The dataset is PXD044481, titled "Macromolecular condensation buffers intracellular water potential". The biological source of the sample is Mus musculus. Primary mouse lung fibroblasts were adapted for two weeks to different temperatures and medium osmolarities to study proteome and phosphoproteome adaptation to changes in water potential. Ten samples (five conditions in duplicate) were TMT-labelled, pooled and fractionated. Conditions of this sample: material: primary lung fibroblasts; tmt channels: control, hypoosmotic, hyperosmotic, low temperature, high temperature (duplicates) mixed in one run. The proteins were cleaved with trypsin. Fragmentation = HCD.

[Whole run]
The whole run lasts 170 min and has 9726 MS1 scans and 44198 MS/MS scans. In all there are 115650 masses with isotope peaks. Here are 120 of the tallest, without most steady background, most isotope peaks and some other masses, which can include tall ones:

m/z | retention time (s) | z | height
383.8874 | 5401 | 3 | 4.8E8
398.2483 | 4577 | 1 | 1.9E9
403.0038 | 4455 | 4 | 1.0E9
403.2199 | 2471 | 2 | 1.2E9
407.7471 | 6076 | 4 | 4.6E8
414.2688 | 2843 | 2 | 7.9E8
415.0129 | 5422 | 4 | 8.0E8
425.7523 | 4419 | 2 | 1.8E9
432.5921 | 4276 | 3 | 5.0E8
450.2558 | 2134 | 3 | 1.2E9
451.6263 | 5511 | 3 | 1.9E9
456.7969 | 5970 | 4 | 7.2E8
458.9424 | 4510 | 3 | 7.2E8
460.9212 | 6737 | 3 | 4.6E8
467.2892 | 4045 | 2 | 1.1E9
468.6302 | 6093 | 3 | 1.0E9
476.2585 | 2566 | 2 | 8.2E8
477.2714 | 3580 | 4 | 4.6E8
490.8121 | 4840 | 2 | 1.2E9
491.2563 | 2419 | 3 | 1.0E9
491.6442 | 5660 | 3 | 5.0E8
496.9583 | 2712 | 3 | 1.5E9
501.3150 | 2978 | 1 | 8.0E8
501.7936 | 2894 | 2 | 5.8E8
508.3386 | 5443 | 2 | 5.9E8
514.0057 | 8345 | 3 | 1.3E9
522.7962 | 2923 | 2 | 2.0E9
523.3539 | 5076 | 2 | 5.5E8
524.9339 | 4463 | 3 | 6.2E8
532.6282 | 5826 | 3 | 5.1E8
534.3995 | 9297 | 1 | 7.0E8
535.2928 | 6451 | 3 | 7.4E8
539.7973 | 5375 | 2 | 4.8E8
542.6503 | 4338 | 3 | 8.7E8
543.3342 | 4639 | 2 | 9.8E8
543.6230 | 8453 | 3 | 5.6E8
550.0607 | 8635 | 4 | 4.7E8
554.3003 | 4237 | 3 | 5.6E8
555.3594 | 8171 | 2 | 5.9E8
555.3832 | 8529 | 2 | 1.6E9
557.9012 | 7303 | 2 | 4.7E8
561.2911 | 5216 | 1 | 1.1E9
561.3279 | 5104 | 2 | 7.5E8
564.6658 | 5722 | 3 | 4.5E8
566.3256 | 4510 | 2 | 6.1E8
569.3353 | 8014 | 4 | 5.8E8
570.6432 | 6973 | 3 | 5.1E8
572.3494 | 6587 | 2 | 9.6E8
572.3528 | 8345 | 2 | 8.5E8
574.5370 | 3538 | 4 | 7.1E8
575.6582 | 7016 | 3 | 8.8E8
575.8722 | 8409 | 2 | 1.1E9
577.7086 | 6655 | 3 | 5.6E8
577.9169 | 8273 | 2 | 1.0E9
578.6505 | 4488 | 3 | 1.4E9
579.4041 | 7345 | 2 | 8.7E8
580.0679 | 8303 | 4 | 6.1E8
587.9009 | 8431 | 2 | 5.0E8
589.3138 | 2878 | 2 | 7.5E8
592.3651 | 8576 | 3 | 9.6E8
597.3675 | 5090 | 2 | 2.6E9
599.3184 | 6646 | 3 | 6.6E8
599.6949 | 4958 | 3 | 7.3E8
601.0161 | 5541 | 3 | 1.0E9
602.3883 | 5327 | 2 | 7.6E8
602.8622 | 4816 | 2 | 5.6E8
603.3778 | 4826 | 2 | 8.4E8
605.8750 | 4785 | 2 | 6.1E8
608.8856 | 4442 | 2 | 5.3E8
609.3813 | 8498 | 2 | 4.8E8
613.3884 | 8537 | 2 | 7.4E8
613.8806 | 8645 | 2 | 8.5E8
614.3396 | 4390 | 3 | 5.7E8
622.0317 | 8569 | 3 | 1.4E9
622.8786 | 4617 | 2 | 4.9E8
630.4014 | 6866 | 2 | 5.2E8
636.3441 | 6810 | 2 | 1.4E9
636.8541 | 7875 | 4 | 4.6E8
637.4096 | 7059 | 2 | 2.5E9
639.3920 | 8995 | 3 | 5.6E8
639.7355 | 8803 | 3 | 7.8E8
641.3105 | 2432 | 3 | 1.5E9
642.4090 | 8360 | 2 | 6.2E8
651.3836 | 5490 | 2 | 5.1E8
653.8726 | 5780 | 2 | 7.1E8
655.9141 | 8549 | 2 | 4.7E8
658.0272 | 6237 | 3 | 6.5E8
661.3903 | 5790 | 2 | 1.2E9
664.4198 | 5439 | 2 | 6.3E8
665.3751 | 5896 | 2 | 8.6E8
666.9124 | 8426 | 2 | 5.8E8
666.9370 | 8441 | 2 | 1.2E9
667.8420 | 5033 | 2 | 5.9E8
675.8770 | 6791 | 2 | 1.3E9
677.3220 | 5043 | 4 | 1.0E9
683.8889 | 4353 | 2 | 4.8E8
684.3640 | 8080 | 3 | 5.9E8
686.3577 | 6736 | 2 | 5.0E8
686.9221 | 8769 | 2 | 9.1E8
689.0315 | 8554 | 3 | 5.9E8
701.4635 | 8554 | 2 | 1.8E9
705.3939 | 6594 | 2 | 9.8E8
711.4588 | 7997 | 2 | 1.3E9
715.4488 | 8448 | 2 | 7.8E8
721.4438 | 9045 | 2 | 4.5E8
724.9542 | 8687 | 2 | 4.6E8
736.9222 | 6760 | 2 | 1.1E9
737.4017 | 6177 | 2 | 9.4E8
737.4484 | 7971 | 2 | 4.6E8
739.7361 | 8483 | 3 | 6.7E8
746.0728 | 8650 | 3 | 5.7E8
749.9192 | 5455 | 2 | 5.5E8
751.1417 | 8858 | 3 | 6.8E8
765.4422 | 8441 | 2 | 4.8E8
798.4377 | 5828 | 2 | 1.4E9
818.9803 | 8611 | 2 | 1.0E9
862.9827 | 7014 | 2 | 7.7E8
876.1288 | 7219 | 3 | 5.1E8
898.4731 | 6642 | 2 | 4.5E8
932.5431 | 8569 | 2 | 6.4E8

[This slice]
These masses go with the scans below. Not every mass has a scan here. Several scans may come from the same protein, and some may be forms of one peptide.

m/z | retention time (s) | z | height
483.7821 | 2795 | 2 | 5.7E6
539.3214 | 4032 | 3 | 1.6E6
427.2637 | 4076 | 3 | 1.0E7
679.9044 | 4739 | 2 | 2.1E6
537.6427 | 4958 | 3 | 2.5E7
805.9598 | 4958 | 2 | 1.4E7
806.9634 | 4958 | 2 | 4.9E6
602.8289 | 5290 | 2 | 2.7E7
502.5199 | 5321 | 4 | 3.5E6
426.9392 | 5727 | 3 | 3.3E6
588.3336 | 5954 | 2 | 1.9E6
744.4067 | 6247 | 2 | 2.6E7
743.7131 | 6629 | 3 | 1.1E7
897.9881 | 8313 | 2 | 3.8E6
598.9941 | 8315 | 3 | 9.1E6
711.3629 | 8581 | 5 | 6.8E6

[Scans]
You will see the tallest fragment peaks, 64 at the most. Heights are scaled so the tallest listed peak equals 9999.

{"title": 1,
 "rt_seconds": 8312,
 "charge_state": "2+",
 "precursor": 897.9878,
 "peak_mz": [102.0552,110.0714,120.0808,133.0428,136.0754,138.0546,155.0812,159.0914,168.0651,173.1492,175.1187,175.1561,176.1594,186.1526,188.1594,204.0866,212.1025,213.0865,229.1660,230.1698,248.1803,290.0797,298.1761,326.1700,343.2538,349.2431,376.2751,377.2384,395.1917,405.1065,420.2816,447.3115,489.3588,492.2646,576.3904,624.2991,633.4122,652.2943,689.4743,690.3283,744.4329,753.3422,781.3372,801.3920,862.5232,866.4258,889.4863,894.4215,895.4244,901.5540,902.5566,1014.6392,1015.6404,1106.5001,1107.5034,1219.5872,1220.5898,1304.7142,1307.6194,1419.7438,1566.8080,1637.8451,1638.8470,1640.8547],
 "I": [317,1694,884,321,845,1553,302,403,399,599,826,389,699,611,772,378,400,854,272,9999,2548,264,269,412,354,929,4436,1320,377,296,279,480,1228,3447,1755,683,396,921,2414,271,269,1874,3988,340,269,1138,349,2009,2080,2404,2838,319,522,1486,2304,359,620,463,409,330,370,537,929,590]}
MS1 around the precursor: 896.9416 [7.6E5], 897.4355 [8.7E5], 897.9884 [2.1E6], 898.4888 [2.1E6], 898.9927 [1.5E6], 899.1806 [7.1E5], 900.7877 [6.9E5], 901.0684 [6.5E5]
Proposed peptide: [TMT6plex]-FDC[Carbamidomethyl]ELPDISLK[TMT6plex]
Estimated confidence: 99%
Source protein: RB1-inducible coiled-coil protein 1 (Rb1cc1, Q9ESK9)
Labelled peaks:
mz,ion
376.2751,y1
489.3588,y2
576.3904,y3
689.4743,y4
901.5540,y6
1014.6392,y7
377.2384,b1
492.2646,b2
652.2943,b3
781.3372,b4
894.4215,b5
1106.5001,b7
1219.5872,b8
349.2431,a1
624.2991,a3
753.3422,a4
866.4258,a5
326.1700,LPD internal
405.1065,DC[Carbamidomethyl]E internal
102.0552,immonium E
120.0808,immonium F
133.0428,immonium C(cam)
230.1698,intact tag
895.4244,b5+i

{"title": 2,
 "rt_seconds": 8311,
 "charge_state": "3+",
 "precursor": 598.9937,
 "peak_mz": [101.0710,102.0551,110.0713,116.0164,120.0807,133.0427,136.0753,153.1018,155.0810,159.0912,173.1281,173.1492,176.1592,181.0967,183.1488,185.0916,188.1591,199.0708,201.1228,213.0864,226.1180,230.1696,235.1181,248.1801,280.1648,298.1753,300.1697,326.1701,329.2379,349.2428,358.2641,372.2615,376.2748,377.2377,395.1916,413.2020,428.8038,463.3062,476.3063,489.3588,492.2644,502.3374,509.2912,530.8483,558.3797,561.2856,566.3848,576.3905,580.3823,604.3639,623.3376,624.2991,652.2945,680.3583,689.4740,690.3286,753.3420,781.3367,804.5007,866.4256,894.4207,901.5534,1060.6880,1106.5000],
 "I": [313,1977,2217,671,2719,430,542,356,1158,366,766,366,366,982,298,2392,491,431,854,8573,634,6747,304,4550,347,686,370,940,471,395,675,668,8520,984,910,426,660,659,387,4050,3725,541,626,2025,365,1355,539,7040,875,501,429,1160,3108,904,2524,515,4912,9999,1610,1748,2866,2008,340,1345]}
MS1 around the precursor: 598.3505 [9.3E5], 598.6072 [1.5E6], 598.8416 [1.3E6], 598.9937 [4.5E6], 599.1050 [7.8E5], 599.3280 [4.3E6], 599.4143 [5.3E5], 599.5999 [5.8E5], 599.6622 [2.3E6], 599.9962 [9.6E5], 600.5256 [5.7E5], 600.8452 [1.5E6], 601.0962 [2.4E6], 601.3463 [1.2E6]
The same neutral mass as scan 1, in a different charge state and at about the same time. Shared peaks include scan 1's b4, b5, b7, y1, y2, y3, y4 and y6.
Proposed peptide: [TMT6plex]-FDC[Carbamidomethyl]ELPDISLK[TMT6plex]
Estimated confidence: 99%
Source protein: RB1-inducible coiled-coil protein 1 (Rb1cc1, Q9ESK9)
Labelled peaks:
mz,ion
376.2748,y1
489.3588,y2
576.3905,y3
689.4740,y4
804.5007,y5
901.5534,y6
377.2377,b1
492.2644,b2
652.2945,b3
781.3367,b4
894.4207,b5
1106.5000,b7
358.2641,y1-H2O
558.3797,y3-H2O
349.2428,a1
624.2991,a3
753.3420,a4
866.4256,a5
173.1281,IS-CO internal
185.0916,PD-CO internal
201.1228,IS internal
213.0864,PD internal
326.1701,LPD internal
413.2020,PDIS internal
102.0551,immonium E
120.0807,immonium F
133.0427,immonium C(cam)
230.1696,intact tag

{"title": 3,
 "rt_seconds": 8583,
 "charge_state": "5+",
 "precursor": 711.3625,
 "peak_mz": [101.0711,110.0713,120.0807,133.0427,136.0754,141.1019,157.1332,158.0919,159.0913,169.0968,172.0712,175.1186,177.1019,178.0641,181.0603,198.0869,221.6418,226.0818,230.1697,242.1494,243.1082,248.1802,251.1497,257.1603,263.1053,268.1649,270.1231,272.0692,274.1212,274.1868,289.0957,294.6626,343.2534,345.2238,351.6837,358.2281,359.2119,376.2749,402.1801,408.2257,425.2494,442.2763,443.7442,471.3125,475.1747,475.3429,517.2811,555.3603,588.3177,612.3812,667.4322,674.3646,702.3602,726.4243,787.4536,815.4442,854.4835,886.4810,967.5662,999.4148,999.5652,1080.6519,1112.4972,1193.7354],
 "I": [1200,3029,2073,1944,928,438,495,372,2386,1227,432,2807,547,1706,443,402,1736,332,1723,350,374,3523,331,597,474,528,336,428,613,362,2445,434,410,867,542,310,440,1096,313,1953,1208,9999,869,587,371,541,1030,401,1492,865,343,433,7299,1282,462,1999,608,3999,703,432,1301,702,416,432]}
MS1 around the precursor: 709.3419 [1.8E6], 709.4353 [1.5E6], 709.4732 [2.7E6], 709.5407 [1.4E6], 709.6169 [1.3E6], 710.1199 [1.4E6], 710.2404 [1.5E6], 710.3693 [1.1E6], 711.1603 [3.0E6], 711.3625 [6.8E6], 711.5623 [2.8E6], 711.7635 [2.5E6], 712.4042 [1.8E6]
Proposed peptide: [TMT6plex]-ETGANLAIC[Carbamidomethyl]QWGFDDEANHLLLQNGLPAVR isolated at M+1
Estimated confidence: 90%
Other candidates: [TMT6plex]-ETGANLAIC[Carbamidomethyl]QWGFDDEAN[Deamidated]HLLLQNGLPAVR [5%]
Source protein: T-complex protein 1 subunit epsilon (Cct5, P80316)
Labelled peaks for the leading candidate:
mz,ion
175.1186,y1
274.1868,y2
345.2238,y3
442.2763,y4
221.6418,y4(2+)
555.3603,y5
612.3812,y6
726.4243,y7
854.4835,y8
967.5662,y9
1080.6519,y10
1193.7354,y11
359.2119,b1
517.2811,b3
588.3177,b4
702.3602,b5
815.4442,b6
886.4810,b7
999.5652,b8
158.0919,y1-NH3
257.1603,y2-NH3
425.2494,y4-NH3
674.3646,a5
787.4536,a6
141.1019,PA-CO internal
169.0968,PA internal
172.0712,NG internal
242.1494,LQ internal
243.1082,QN internal
251.1497,HL internal
268.1649,GLP internal
274.1212,IC[Carbamidomethyl] internal
289.0957,C[Carbamidomethyl]Q internal
402.1801,IC[Carbamidomethyl]Q internal
475.1747,C[Carbamidomethyl]QW internal
101.0711,immonium Q
110.0713,immonium H
120.0807,immonium F
133.0427,immonium C(cam)
159.0913,immonium W
230.1697,intact tag

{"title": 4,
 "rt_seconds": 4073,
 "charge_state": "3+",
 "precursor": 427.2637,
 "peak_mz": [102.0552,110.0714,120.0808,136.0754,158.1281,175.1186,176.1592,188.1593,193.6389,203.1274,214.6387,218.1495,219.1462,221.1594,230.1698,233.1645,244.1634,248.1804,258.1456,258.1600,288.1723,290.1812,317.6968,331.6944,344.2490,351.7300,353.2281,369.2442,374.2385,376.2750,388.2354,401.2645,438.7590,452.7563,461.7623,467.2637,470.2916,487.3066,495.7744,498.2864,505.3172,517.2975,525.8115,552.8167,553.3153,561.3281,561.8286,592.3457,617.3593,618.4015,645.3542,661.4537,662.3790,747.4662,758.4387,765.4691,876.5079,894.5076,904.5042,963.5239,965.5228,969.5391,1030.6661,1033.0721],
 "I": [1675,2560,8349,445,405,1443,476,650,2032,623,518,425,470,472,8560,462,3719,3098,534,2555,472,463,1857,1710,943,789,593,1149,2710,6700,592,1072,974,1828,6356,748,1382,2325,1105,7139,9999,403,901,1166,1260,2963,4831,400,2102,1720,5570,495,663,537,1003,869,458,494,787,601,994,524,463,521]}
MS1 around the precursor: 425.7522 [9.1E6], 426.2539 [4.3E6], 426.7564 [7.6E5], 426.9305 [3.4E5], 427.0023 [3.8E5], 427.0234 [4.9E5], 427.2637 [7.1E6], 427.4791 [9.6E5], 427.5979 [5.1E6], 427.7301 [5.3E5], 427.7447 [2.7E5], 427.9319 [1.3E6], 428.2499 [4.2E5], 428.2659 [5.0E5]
Proposed peptide: [TMT6plex]-ALM[Oxidation]TIEK[TMT6plex]
Estimated confidence: 90%
Source protein: RB1-inducible coiled-coil protein 1 (Rb1cc1, Q9ESK9)
Labelled peaks:
mz,ion
376.2750,y1
505.3172,y2
618.4015,y3
561.3281,b3
662.3790,b4
904.5042,b6
487.3066,y2-H2O
876.5079,a6
102.0552,immonium E
230.1698,intact tag

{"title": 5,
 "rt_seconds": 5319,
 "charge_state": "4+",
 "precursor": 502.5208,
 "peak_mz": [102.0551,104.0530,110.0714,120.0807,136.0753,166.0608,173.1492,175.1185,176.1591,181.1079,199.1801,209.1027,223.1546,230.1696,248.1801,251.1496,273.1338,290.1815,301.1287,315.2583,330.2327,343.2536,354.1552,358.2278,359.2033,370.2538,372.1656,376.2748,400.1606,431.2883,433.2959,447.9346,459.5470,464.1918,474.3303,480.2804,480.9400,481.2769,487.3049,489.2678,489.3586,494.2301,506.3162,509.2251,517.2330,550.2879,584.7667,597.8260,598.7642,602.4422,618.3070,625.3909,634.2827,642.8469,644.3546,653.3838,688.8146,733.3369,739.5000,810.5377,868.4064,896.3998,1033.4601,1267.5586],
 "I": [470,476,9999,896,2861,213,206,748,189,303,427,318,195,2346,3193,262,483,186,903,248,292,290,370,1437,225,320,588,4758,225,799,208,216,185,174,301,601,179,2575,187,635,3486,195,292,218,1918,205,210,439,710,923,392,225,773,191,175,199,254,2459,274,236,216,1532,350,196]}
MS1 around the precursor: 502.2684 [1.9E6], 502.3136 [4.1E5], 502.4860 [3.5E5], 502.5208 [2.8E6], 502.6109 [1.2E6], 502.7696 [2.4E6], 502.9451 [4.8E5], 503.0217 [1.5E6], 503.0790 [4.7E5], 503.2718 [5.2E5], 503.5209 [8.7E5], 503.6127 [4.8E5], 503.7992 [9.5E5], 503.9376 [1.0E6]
Proposed peptide: [TMT6plex]-QMEDYHYAHLIK[TMT6plex] isolated at M+1
Estimated confidence: 99%
Source protein: Dedicator of cytokinesis protein 1 (Dock1, Q8BUR4)
Labelled peaks:
mz,ion
376.2748,y1
489.3586,y2
602.4422,y3
739.5000,y4
370.2538,y4(2+)
810.5377,y5
487.3049,y6(2+)
358.2278,b1
489.2678,b2
618.3070,b3
733.3369,b4
896.3998,b5
1033.4601,b6
517.2330,b6(2+)
598.7642,b7(2+)
1267.5586,b8
634.2827,b8(2+)
330.2327,a1
868.4064,a5
181.1079,AH-CO internal
209.1027,AH internal
223.1546,HL-CO internal
251.1496,HL internal
273.1338,YH-CO internal
301.1287,YH internal
372.1656,HYA internal
464.1918,YHY internal
509.2251,HYAH internal
102.0551,immonium E
104.0530,immonium M
110.0714,immonium H
136.0753,immonium Y
230.1696,intact tag

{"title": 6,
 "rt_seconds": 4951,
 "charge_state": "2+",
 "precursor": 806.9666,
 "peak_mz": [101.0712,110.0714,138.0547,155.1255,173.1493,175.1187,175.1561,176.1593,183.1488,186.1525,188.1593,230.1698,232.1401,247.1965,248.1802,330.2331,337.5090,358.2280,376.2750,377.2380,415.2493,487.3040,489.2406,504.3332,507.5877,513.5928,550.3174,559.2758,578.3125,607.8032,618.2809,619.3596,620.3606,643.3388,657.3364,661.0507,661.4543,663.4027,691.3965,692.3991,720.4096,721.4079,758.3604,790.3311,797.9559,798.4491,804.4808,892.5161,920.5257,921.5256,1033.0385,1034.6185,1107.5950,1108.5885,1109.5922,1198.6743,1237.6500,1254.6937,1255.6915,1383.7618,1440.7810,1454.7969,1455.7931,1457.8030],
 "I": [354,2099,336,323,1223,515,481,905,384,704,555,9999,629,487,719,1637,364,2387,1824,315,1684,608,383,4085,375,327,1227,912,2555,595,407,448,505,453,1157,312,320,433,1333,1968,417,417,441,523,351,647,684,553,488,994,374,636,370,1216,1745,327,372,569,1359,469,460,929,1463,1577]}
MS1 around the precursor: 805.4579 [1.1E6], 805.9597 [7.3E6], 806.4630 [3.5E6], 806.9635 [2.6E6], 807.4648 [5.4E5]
Proposed peptide: [TMT6plex]-QGYILSTDQK[TMT6plex] isolated at M+2
Estimated confidence: 99%
Source protein: Matrilin-2 (Matn2, O08746)
Labelled peaks:
mz,ion
376.2750,y1
504.3332,y2
619.3596,y3
720.4096,y4
920.5257,y6
358.2280,b1
415.2493,b2
578.3125,b3
691.3965,b4
804.4808,b5
1107.5950,b8
487.3040,y2-NH3
330.2331,a1
550.3174,a3
663.4027,a4
101.0712,immonium Q
230.1698,intact tag
620.3606,y3+i
692.3991,b4+i
721.4079,y4+i
921.5256,y6+i
1108.5885,b8+i
1109.5922,b8+2i

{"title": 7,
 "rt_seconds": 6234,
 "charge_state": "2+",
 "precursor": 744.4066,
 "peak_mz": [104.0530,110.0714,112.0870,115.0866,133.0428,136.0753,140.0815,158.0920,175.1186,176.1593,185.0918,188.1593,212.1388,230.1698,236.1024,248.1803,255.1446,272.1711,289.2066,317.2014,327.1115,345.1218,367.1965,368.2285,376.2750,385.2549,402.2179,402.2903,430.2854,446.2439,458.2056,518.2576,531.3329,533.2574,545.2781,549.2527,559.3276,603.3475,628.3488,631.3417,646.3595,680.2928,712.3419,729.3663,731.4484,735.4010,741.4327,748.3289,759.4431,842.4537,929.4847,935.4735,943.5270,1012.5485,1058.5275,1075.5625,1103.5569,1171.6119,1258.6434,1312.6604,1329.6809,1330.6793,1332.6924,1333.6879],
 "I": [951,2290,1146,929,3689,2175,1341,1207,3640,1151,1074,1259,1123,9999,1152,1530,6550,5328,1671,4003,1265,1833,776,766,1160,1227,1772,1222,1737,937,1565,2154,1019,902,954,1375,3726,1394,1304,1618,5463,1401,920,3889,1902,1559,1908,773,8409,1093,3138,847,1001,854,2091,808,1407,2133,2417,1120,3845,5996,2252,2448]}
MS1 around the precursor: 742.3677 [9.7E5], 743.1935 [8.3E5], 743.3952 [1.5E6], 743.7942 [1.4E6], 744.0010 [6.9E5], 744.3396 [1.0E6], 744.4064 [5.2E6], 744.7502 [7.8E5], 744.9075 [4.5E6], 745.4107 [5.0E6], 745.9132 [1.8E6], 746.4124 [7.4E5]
Proposed peptide: [TMT6plex]-SLESLPSC[Carbamidomethyl]LPR
Estimated confidence: 99%
Source protein: Leucine-rich repeat neuronal protein 4 (Lrrn4, P59383)
Labelled peaks:
mz,ion
175.1186,y1
272.1711,y2
385.2549,y3
729.3663,y6
842.4537,y7
929.4847,y8
1058.5275,y9
1171.6119,y10
317.2014,b1
430.2854,b2
559.3276,b3
646.3595,b4
759.4431,b5
943.5270,b7
1103.5569,b8
158.0920,y1-NH3
255.1446,y2-NH3
368.2285,y3-NH3
712.3419,y6-NH3
628.3488,b4-H2O
741.4327,b5-H2O
289.2066,a1
402.2903,a2
531.3329,a3
731.4484,a5
1075.5625,a8
735.4010,prec-H2O(2+)
185.0918,PS internal
327.1115,PSC[Carbamidomethyl]-H2O internal
345.1218,PSC[Carbamidomethyl] internal
458.2056,LPSC[Carbamidomethyl] internal
112.0870,immonium R-NH3
133.0428,immonium C(cam)
230.1698,intact tag

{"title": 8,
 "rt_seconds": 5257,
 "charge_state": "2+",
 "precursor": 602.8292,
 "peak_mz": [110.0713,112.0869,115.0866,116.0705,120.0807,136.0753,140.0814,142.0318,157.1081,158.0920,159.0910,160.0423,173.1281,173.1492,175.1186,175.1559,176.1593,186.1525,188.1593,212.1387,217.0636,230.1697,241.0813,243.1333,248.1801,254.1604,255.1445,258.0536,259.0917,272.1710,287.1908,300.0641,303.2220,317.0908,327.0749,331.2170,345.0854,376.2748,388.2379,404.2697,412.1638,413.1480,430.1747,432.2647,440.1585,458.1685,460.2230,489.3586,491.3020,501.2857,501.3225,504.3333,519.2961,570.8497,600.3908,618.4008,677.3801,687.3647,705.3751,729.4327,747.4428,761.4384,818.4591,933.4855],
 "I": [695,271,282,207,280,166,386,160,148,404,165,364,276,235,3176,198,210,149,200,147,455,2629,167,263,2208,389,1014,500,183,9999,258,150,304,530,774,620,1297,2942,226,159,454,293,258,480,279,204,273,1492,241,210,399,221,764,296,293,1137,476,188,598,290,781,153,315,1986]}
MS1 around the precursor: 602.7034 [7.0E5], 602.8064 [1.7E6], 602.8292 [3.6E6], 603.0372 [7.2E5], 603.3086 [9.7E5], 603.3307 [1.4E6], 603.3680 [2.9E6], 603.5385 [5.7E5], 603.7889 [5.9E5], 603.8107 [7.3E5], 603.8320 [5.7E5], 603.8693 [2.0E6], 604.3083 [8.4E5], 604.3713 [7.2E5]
Proposed peptide: [TMT6plex]-TTSWLDPR
Estimated confidence: 80%
Other candidates: [TMT6plex]-TTSWIDPR [15%]
Source protein: Membrane-associated guanylate kinase, WW and PDZ domain-containing protein 1 (Magi1, Q6RHR9) (or a close relative)
Labelled peaks for the leading candidate:
mz,ion
175.1186,y1
272.1710,y2
331.2170,b1
432.2647,b2
519.2961,b3
705.3751,b4
818.4591,b5
933.4855,b6
157.1081,y1-H2O
158.0920,y1-NH3
254.1604,y2-H2O
255.1445,y2-NH3
501.2857,b3-H2O
687.3647,b4-H2O
303.2220,a1
404.2697,a2
491.3020,a3
677.3801,a4
112.0869,immonium R-NH3
159.0910,immonium W
230.1697,intact tag

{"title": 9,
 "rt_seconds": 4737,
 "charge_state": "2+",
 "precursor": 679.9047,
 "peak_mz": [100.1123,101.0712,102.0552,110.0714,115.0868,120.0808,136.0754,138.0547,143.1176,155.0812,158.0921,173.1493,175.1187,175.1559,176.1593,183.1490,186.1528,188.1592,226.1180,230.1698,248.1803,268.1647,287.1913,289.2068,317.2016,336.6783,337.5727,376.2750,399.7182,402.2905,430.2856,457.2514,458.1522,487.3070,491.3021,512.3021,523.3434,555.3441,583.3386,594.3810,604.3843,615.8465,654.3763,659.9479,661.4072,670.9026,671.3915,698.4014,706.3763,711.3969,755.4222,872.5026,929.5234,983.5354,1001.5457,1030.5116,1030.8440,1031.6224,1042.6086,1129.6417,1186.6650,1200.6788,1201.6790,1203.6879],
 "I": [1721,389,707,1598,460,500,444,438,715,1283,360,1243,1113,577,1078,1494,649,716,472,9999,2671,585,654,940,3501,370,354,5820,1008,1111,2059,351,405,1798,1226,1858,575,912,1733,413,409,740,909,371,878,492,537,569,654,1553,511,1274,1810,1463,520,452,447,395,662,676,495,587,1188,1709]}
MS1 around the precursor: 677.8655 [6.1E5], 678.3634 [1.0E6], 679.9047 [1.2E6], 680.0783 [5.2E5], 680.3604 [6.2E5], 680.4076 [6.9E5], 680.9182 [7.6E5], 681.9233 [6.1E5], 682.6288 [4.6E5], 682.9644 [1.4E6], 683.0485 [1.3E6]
Proposed peptide: [TMT6plex]-SLGPNGLDK[TMT6plex]
Estimated confidence: 99%
Source protein: T-complex protein 1 subunit epsilon (Cct5, P80316)
Labelled peaks:
mz,ion
376.2750,y1
491.3021,y2
604.3843,y3
661.4072,y4
872.5026,y6
929.5234,y7
1042.6086,y8
317.2016,b1
430.2856,b2
487.3070,b3
698.4014,b5
755.4222,b6
983.5354,b8
289.2068,a1
402.2905,a2
670.9026,prec-H2O(2+)
671.3915,prec-NH3(2+)
268.1647,LGP internal
230.1698,intact tag

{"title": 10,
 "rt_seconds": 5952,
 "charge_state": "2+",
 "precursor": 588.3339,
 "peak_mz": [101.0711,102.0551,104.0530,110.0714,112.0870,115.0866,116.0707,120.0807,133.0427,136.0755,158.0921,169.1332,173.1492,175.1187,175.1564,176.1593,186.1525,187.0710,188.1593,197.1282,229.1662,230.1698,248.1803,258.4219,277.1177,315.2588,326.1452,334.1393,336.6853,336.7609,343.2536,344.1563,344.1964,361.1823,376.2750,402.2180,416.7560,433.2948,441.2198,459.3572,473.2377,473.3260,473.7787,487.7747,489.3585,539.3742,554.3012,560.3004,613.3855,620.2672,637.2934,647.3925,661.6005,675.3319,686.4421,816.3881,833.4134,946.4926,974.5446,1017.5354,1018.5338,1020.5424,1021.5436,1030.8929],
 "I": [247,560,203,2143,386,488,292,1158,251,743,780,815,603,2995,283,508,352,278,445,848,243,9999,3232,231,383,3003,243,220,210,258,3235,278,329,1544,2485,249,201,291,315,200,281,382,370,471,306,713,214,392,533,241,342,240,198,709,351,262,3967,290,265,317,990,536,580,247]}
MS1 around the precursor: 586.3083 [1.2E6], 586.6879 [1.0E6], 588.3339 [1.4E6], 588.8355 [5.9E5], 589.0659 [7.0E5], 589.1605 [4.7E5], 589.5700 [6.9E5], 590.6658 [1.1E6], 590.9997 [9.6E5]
Proposed peptide: [TMT6plex]-IPVFEGER
Estimated confidence: 98%
Source protein: Metal transporter CNNM2 (Cnnm2, Q3TWN3)
Labelled peaks:
mz,ion
175.1187,y1
361.1823,y3
637.2934,y5
833.4134,y7
343.2536,b1
539.3742,b3
686.4421,b4
158.0921,y1-NH3
344.1563,y3-NH3
620.2672,y5-NH3
816.3881,y7-NH3
315.2588,a1
334.1393,FEG internal
344.1964,PVF internal
473.2377,PVFE internal
102.0551,immonium E
112.0870,immonium R-NH3
120.0807,immonium F
230.1698,intact tag

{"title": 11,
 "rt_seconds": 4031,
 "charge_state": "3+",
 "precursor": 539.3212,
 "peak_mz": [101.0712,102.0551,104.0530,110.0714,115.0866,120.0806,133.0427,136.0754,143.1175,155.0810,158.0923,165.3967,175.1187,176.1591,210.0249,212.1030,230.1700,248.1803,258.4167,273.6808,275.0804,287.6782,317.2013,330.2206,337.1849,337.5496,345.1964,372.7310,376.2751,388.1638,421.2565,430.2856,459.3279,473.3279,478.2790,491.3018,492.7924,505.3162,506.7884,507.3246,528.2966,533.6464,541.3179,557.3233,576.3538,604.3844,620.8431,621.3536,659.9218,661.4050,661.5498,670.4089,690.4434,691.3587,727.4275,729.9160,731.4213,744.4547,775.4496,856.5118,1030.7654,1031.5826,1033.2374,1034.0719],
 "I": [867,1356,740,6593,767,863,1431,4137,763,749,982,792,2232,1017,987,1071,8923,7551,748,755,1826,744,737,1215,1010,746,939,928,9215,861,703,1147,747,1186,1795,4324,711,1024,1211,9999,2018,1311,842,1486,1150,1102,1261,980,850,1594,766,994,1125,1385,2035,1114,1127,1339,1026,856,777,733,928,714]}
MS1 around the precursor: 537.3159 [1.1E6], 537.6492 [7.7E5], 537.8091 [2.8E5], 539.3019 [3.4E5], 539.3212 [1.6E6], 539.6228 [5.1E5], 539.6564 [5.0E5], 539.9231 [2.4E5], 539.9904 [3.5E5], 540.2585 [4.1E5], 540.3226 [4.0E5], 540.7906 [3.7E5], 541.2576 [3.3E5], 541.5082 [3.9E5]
Against scan 9, the neutral mass is about 257.15 Da heavier. Recurring here: scan 9's y1, y2, y3 and y4. Shifted by that mass: that scan's b3 to 744.4547 (b5 here).
Proposed peptide: [TMT6plex]-RTSLGPNGLDK[TMT6plex]
Estimated confidence: 99%
Source protein: T-complex protein 1 subunit epsilon (Cct5, P80316)
Labelled peaks:
mz,ion
376.2751,y1
491.3018,y2
604.3844,y3
661.4050,y4
775.4496,y5
287.6782,b3(2+)
744.4547,b5
372.7310,b5(2+)
421.2565,b6(2+)
478.2790,b7(2+)
506.7884,b8(2+)
620.8431,b10(2+)
557.3233,b3-NH3
670.4089,b4-NH3
727.4275,b5-NH3
459.3279,a2
533.6464,prec-NH3(3+)
230.1700,intact tag

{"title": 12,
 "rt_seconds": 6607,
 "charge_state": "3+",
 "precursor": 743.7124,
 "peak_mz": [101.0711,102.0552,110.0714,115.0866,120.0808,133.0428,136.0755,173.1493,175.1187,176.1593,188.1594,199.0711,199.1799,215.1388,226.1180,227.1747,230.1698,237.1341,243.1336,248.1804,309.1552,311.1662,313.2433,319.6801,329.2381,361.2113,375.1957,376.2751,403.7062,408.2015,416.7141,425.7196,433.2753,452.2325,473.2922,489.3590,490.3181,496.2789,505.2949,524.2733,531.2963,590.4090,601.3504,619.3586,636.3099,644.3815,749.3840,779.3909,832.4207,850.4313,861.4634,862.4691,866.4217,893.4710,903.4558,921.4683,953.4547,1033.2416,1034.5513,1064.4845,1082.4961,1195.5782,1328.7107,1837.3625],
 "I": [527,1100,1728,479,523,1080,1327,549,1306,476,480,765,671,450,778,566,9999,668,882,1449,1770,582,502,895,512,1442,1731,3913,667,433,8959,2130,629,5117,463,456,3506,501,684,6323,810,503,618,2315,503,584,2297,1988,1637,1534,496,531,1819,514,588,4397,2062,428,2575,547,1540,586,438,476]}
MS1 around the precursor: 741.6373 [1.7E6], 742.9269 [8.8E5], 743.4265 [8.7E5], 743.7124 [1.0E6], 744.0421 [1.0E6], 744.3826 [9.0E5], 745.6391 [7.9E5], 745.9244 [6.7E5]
Proposed peptide: [TMT6plex]-MYPQTALLESSC[Carbamidomethyl]ENK[TMT6plex]
Estimated confidence: 99%
Source protein: Matrilin-2 (Matn2, O08746)
Labelled peaks:
mz,ion
376.2751,y1
490.3181,y2
619.3586,y3
779.3909,y4
866.4217,y5
953.4547,y6
1082.4961,y7
1195.5782,y8
361.2113,b1
524.2733,b2
749.3840,b4
850.4313,b5
921.4683,b6
1034.5513,b7
473.2922,y2-NH3
601.3504,y3-H2O
1064.4845,y7-H2O
832.4207,b5-H2O
903.4558,b6-H2O
496.2789,a2
893.4710,a6
199.1799,LL-CO internal
215.1388,LE-CO internal
226.1180,PQ internal
227.1747,LL internal
243.1336,LE internal
101.0711,immonium Q
102.0552,immonium E
133.0428,immonium C(cam)
136.0755,immonium Y
230.1698,intact tag

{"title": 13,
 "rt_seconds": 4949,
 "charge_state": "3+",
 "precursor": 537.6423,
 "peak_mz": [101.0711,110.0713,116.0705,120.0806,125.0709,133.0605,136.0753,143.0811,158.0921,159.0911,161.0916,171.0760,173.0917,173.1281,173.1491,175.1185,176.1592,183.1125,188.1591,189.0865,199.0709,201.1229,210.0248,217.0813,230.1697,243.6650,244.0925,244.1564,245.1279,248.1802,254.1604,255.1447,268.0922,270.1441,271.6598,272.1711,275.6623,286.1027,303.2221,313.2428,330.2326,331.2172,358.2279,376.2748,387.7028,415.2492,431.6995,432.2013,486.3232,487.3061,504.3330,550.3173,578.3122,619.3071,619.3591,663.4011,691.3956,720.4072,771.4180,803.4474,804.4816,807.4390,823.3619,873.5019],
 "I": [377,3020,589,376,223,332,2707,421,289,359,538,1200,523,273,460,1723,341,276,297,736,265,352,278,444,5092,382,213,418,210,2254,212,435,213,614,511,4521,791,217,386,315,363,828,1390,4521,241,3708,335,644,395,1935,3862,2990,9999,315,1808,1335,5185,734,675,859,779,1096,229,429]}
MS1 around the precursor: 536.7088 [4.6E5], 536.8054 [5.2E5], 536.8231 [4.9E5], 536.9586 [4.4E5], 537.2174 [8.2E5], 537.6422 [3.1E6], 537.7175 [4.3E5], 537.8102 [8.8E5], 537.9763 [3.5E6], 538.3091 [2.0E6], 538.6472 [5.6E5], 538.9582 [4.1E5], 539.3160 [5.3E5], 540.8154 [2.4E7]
Proposed peptide: [TMT6plex]-QGYILSTDQK[TMT6plex]
Estimated confidence: 99%
Source protein: Matrilin-2 (Matn2, O08746)
Labelled peaks:
mz,ion
376.2748,y1
504.3330,y2
619.3591,y3
720.4072,y4
807.4390,y5
358.2279,b1
415.2492,b2
578.3122,b3
691.3956,b4
804.4816,b5
486.3232,y2-H2O
487.3061,y2-NH3
244.1564,y2-NH3(2+)
873.5019,b6-H2O
330.2326,a1
550.3173,a3
663.4011,a4
161.0916,ST-CO internal
171.0760,ST-H2O internal
173.1281,LS-CO internal
183.1125,LS-H2O internal
189.0865,ST internal
199.0709,TD-H2O internal
201.1229,LS internal
217.0813,TD internal
244.0925,DQ internal
101.0711,immonium Q
136.0753,immonium Y
230.1697,intact tag

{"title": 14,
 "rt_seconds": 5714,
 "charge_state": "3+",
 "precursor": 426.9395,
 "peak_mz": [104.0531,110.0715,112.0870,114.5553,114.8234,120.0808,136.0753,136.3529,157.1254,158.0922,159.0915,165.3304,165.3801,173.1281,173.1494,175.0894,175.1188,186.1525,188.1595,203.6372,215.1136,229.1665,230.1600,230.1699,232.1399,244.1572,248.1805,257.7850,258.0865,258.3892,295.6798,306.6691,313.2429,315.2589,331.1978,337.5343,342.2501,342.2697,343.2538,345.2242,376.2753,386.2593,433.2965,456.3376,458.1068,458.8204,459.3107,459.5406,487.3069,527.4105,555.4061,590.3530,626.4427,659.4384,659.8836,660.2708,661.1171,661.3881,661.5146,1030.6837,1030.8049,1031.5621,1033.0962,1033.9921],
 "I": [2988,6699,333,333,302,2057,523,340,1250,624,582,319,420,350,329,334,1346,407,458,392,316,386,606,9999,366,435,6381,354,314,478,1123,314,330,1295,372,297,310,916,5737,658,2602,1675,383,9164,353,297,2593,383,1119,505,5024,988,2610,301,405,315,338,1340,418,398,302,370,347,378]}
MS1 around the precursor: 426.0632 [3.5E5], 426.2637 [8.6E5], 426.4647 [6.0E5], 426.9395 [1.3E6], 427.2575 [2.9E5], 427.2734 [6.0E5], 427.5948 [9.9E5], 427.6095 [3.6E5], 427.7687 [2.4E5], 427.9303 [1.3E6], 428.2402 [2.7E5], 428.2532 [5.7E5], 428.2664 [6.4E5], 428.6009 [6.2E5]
Proposed peptide: unidentified

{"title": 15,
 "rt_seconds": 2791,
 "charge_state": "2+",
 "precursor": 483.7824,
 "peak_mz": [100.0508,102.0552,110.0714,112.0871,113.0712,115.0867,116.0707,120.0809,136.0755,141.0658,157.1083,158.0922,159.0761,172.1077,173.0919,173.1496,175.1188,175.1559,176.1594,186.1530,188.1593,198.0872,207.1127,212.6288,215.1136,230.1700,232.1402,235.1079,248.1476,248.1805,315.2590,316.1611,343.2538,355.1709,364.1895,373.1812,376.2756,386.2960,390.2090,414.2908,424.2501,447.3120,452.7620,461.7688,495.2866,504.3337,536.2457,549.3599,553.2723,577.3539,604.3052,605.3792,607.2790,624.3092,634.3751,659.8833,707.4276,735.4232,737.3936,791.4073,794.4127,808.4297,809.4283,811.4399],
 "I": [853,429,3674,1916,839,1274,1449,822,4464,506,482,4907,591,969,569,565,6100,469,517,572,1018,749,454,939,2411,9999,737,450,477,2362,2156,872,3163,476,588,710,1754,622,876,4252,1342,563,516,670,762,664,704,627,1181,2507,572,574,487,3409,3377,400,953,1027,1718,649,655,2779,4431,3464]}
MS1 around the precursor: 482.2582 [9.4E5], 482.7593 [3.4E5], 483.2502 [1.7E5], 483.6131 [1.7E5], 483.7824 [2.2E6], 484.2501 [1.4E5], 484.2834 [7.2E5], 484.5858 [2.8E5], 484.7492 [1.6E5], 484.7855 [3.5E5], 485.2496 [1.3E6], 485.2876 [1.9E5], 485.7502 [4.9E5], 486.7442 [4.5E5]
Proposed peptide: [TMT6plex]-LAYGTGR
Estimated confidence: 99%
Source protein: Protein DDI1 homolog 2 (Ddi2, A2ADY9)
Labelled peaks:
mz,ion
175.1188,y1
232.1402,y2
390.2090,y4
553.2723,y5
624.3092,y6
343.2538,b1
414.2908,b2
577.3539,b3
634.3751,b4
735.4232,b5
157.1083,y1-H2O
158.0922,y1-NH3
215.1136,y2-NH3
316.1611,y3-NH3
373.1812,y4-NH3
536.2457,y5-NH3
607.2790,y6-NH3
315.2590,a1
386.2960,a2
549.3599,a3
707.4276,a5
141.0658,GT-H2O internal
159.0761,GT internal
207.1127,AY-CO internal
235.1079,AY internal
112.0871,immonium R-NH3
136.0755,immonium Y
230.1700,intact tag

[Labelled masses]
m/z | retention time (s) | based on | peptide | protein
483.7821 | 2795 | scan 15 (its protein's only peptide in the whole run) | [TMT6plex]-LAYGTGR | Ddi2 (rests on one peptide)
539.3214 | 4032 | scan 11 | [TMT6plex]-RTSLGPNGLDK[TMT6plex] | Cct5
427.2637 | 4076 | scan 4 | [TMT6plex]-ALM[Oxidation]TIEK[TMT6plex] | Rb1cc1
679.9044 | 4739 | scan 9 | [TMT6plex]-SLGPNGLDK[TMT6plex] | Cct5
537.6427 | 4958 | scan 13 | [TMT6plex]-QGYILSTDQK[TMT6plex] | Matn2
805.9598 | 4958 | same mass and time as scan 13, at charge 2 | [TMT6plex]-QGYILSTDQK[TMT6plex] | Matn2
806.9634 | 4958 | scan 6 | [TMT6plex]-QGYILSTDQK[TMT6plex] isolated at M+2 | Matn2
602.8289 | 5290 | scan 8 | [TMT6plex]-TTSWLDPR (I or L uncertain) | Magi1 (or a close relative)
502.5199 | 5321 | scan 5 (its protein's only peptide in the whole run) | [TMT6plex]-QMEDYHYAHLIK[TMT6plex] isolated at M+1 | Dock1 (rests on one peptide)
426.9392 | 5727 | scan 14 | unassigned | -
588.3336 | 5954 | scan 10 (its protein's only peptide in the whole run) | [TMT6plex]-IPVFEGER | Cnnm2 (rests on one peptide)
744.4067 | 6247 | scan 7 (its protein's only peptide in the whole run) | [TMT6plex]-SLESLPSC[Carbamidomethyl]LPR | Lrrn4 (rests on one peptide)
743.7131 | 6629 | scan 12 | [TMT6plex]-MYPQTALLESSC[Carbamidomethyl]ENK[TMT6plex] | Matn2
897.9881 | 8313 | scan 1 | [TMT6plex]-FDC[Carbamidomethyl]ELPDISLK[TMT6plex] | Rb1cc1
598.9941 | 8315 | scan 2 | [TMT6plex]-FDC[Carbamidomethyl]ELPDISLK[TMT6plex] | Rb1cc1
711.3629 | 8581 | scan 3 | [TMT6plex]-ETGANLAIC[Carbamidomethyl]QWGFDDEANHLLLQNGLPAVR isolated at M+1 | Cct5

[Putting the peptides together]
- Scans 1, 2 and 4: 2 peptides of RB1-inducible coiled-coil protein 1 (Rb1cc1, Q9ESK9). These scans cover residues 569-579 and 1123-1129 of its 1588 residues.
- Scans 3, 9 and 11: 3 peptides of T-complex protein 1 subunit epsilon (Cct5, P80316). These scans cover residues 49-59 and 294-323 of its 541 residues.
- Scans 6, 12 and 13: 2 peptides of Matrilin-2 (Matn2, O08746). These scans cover residues 40-54 and 266-275 of its 956 residues.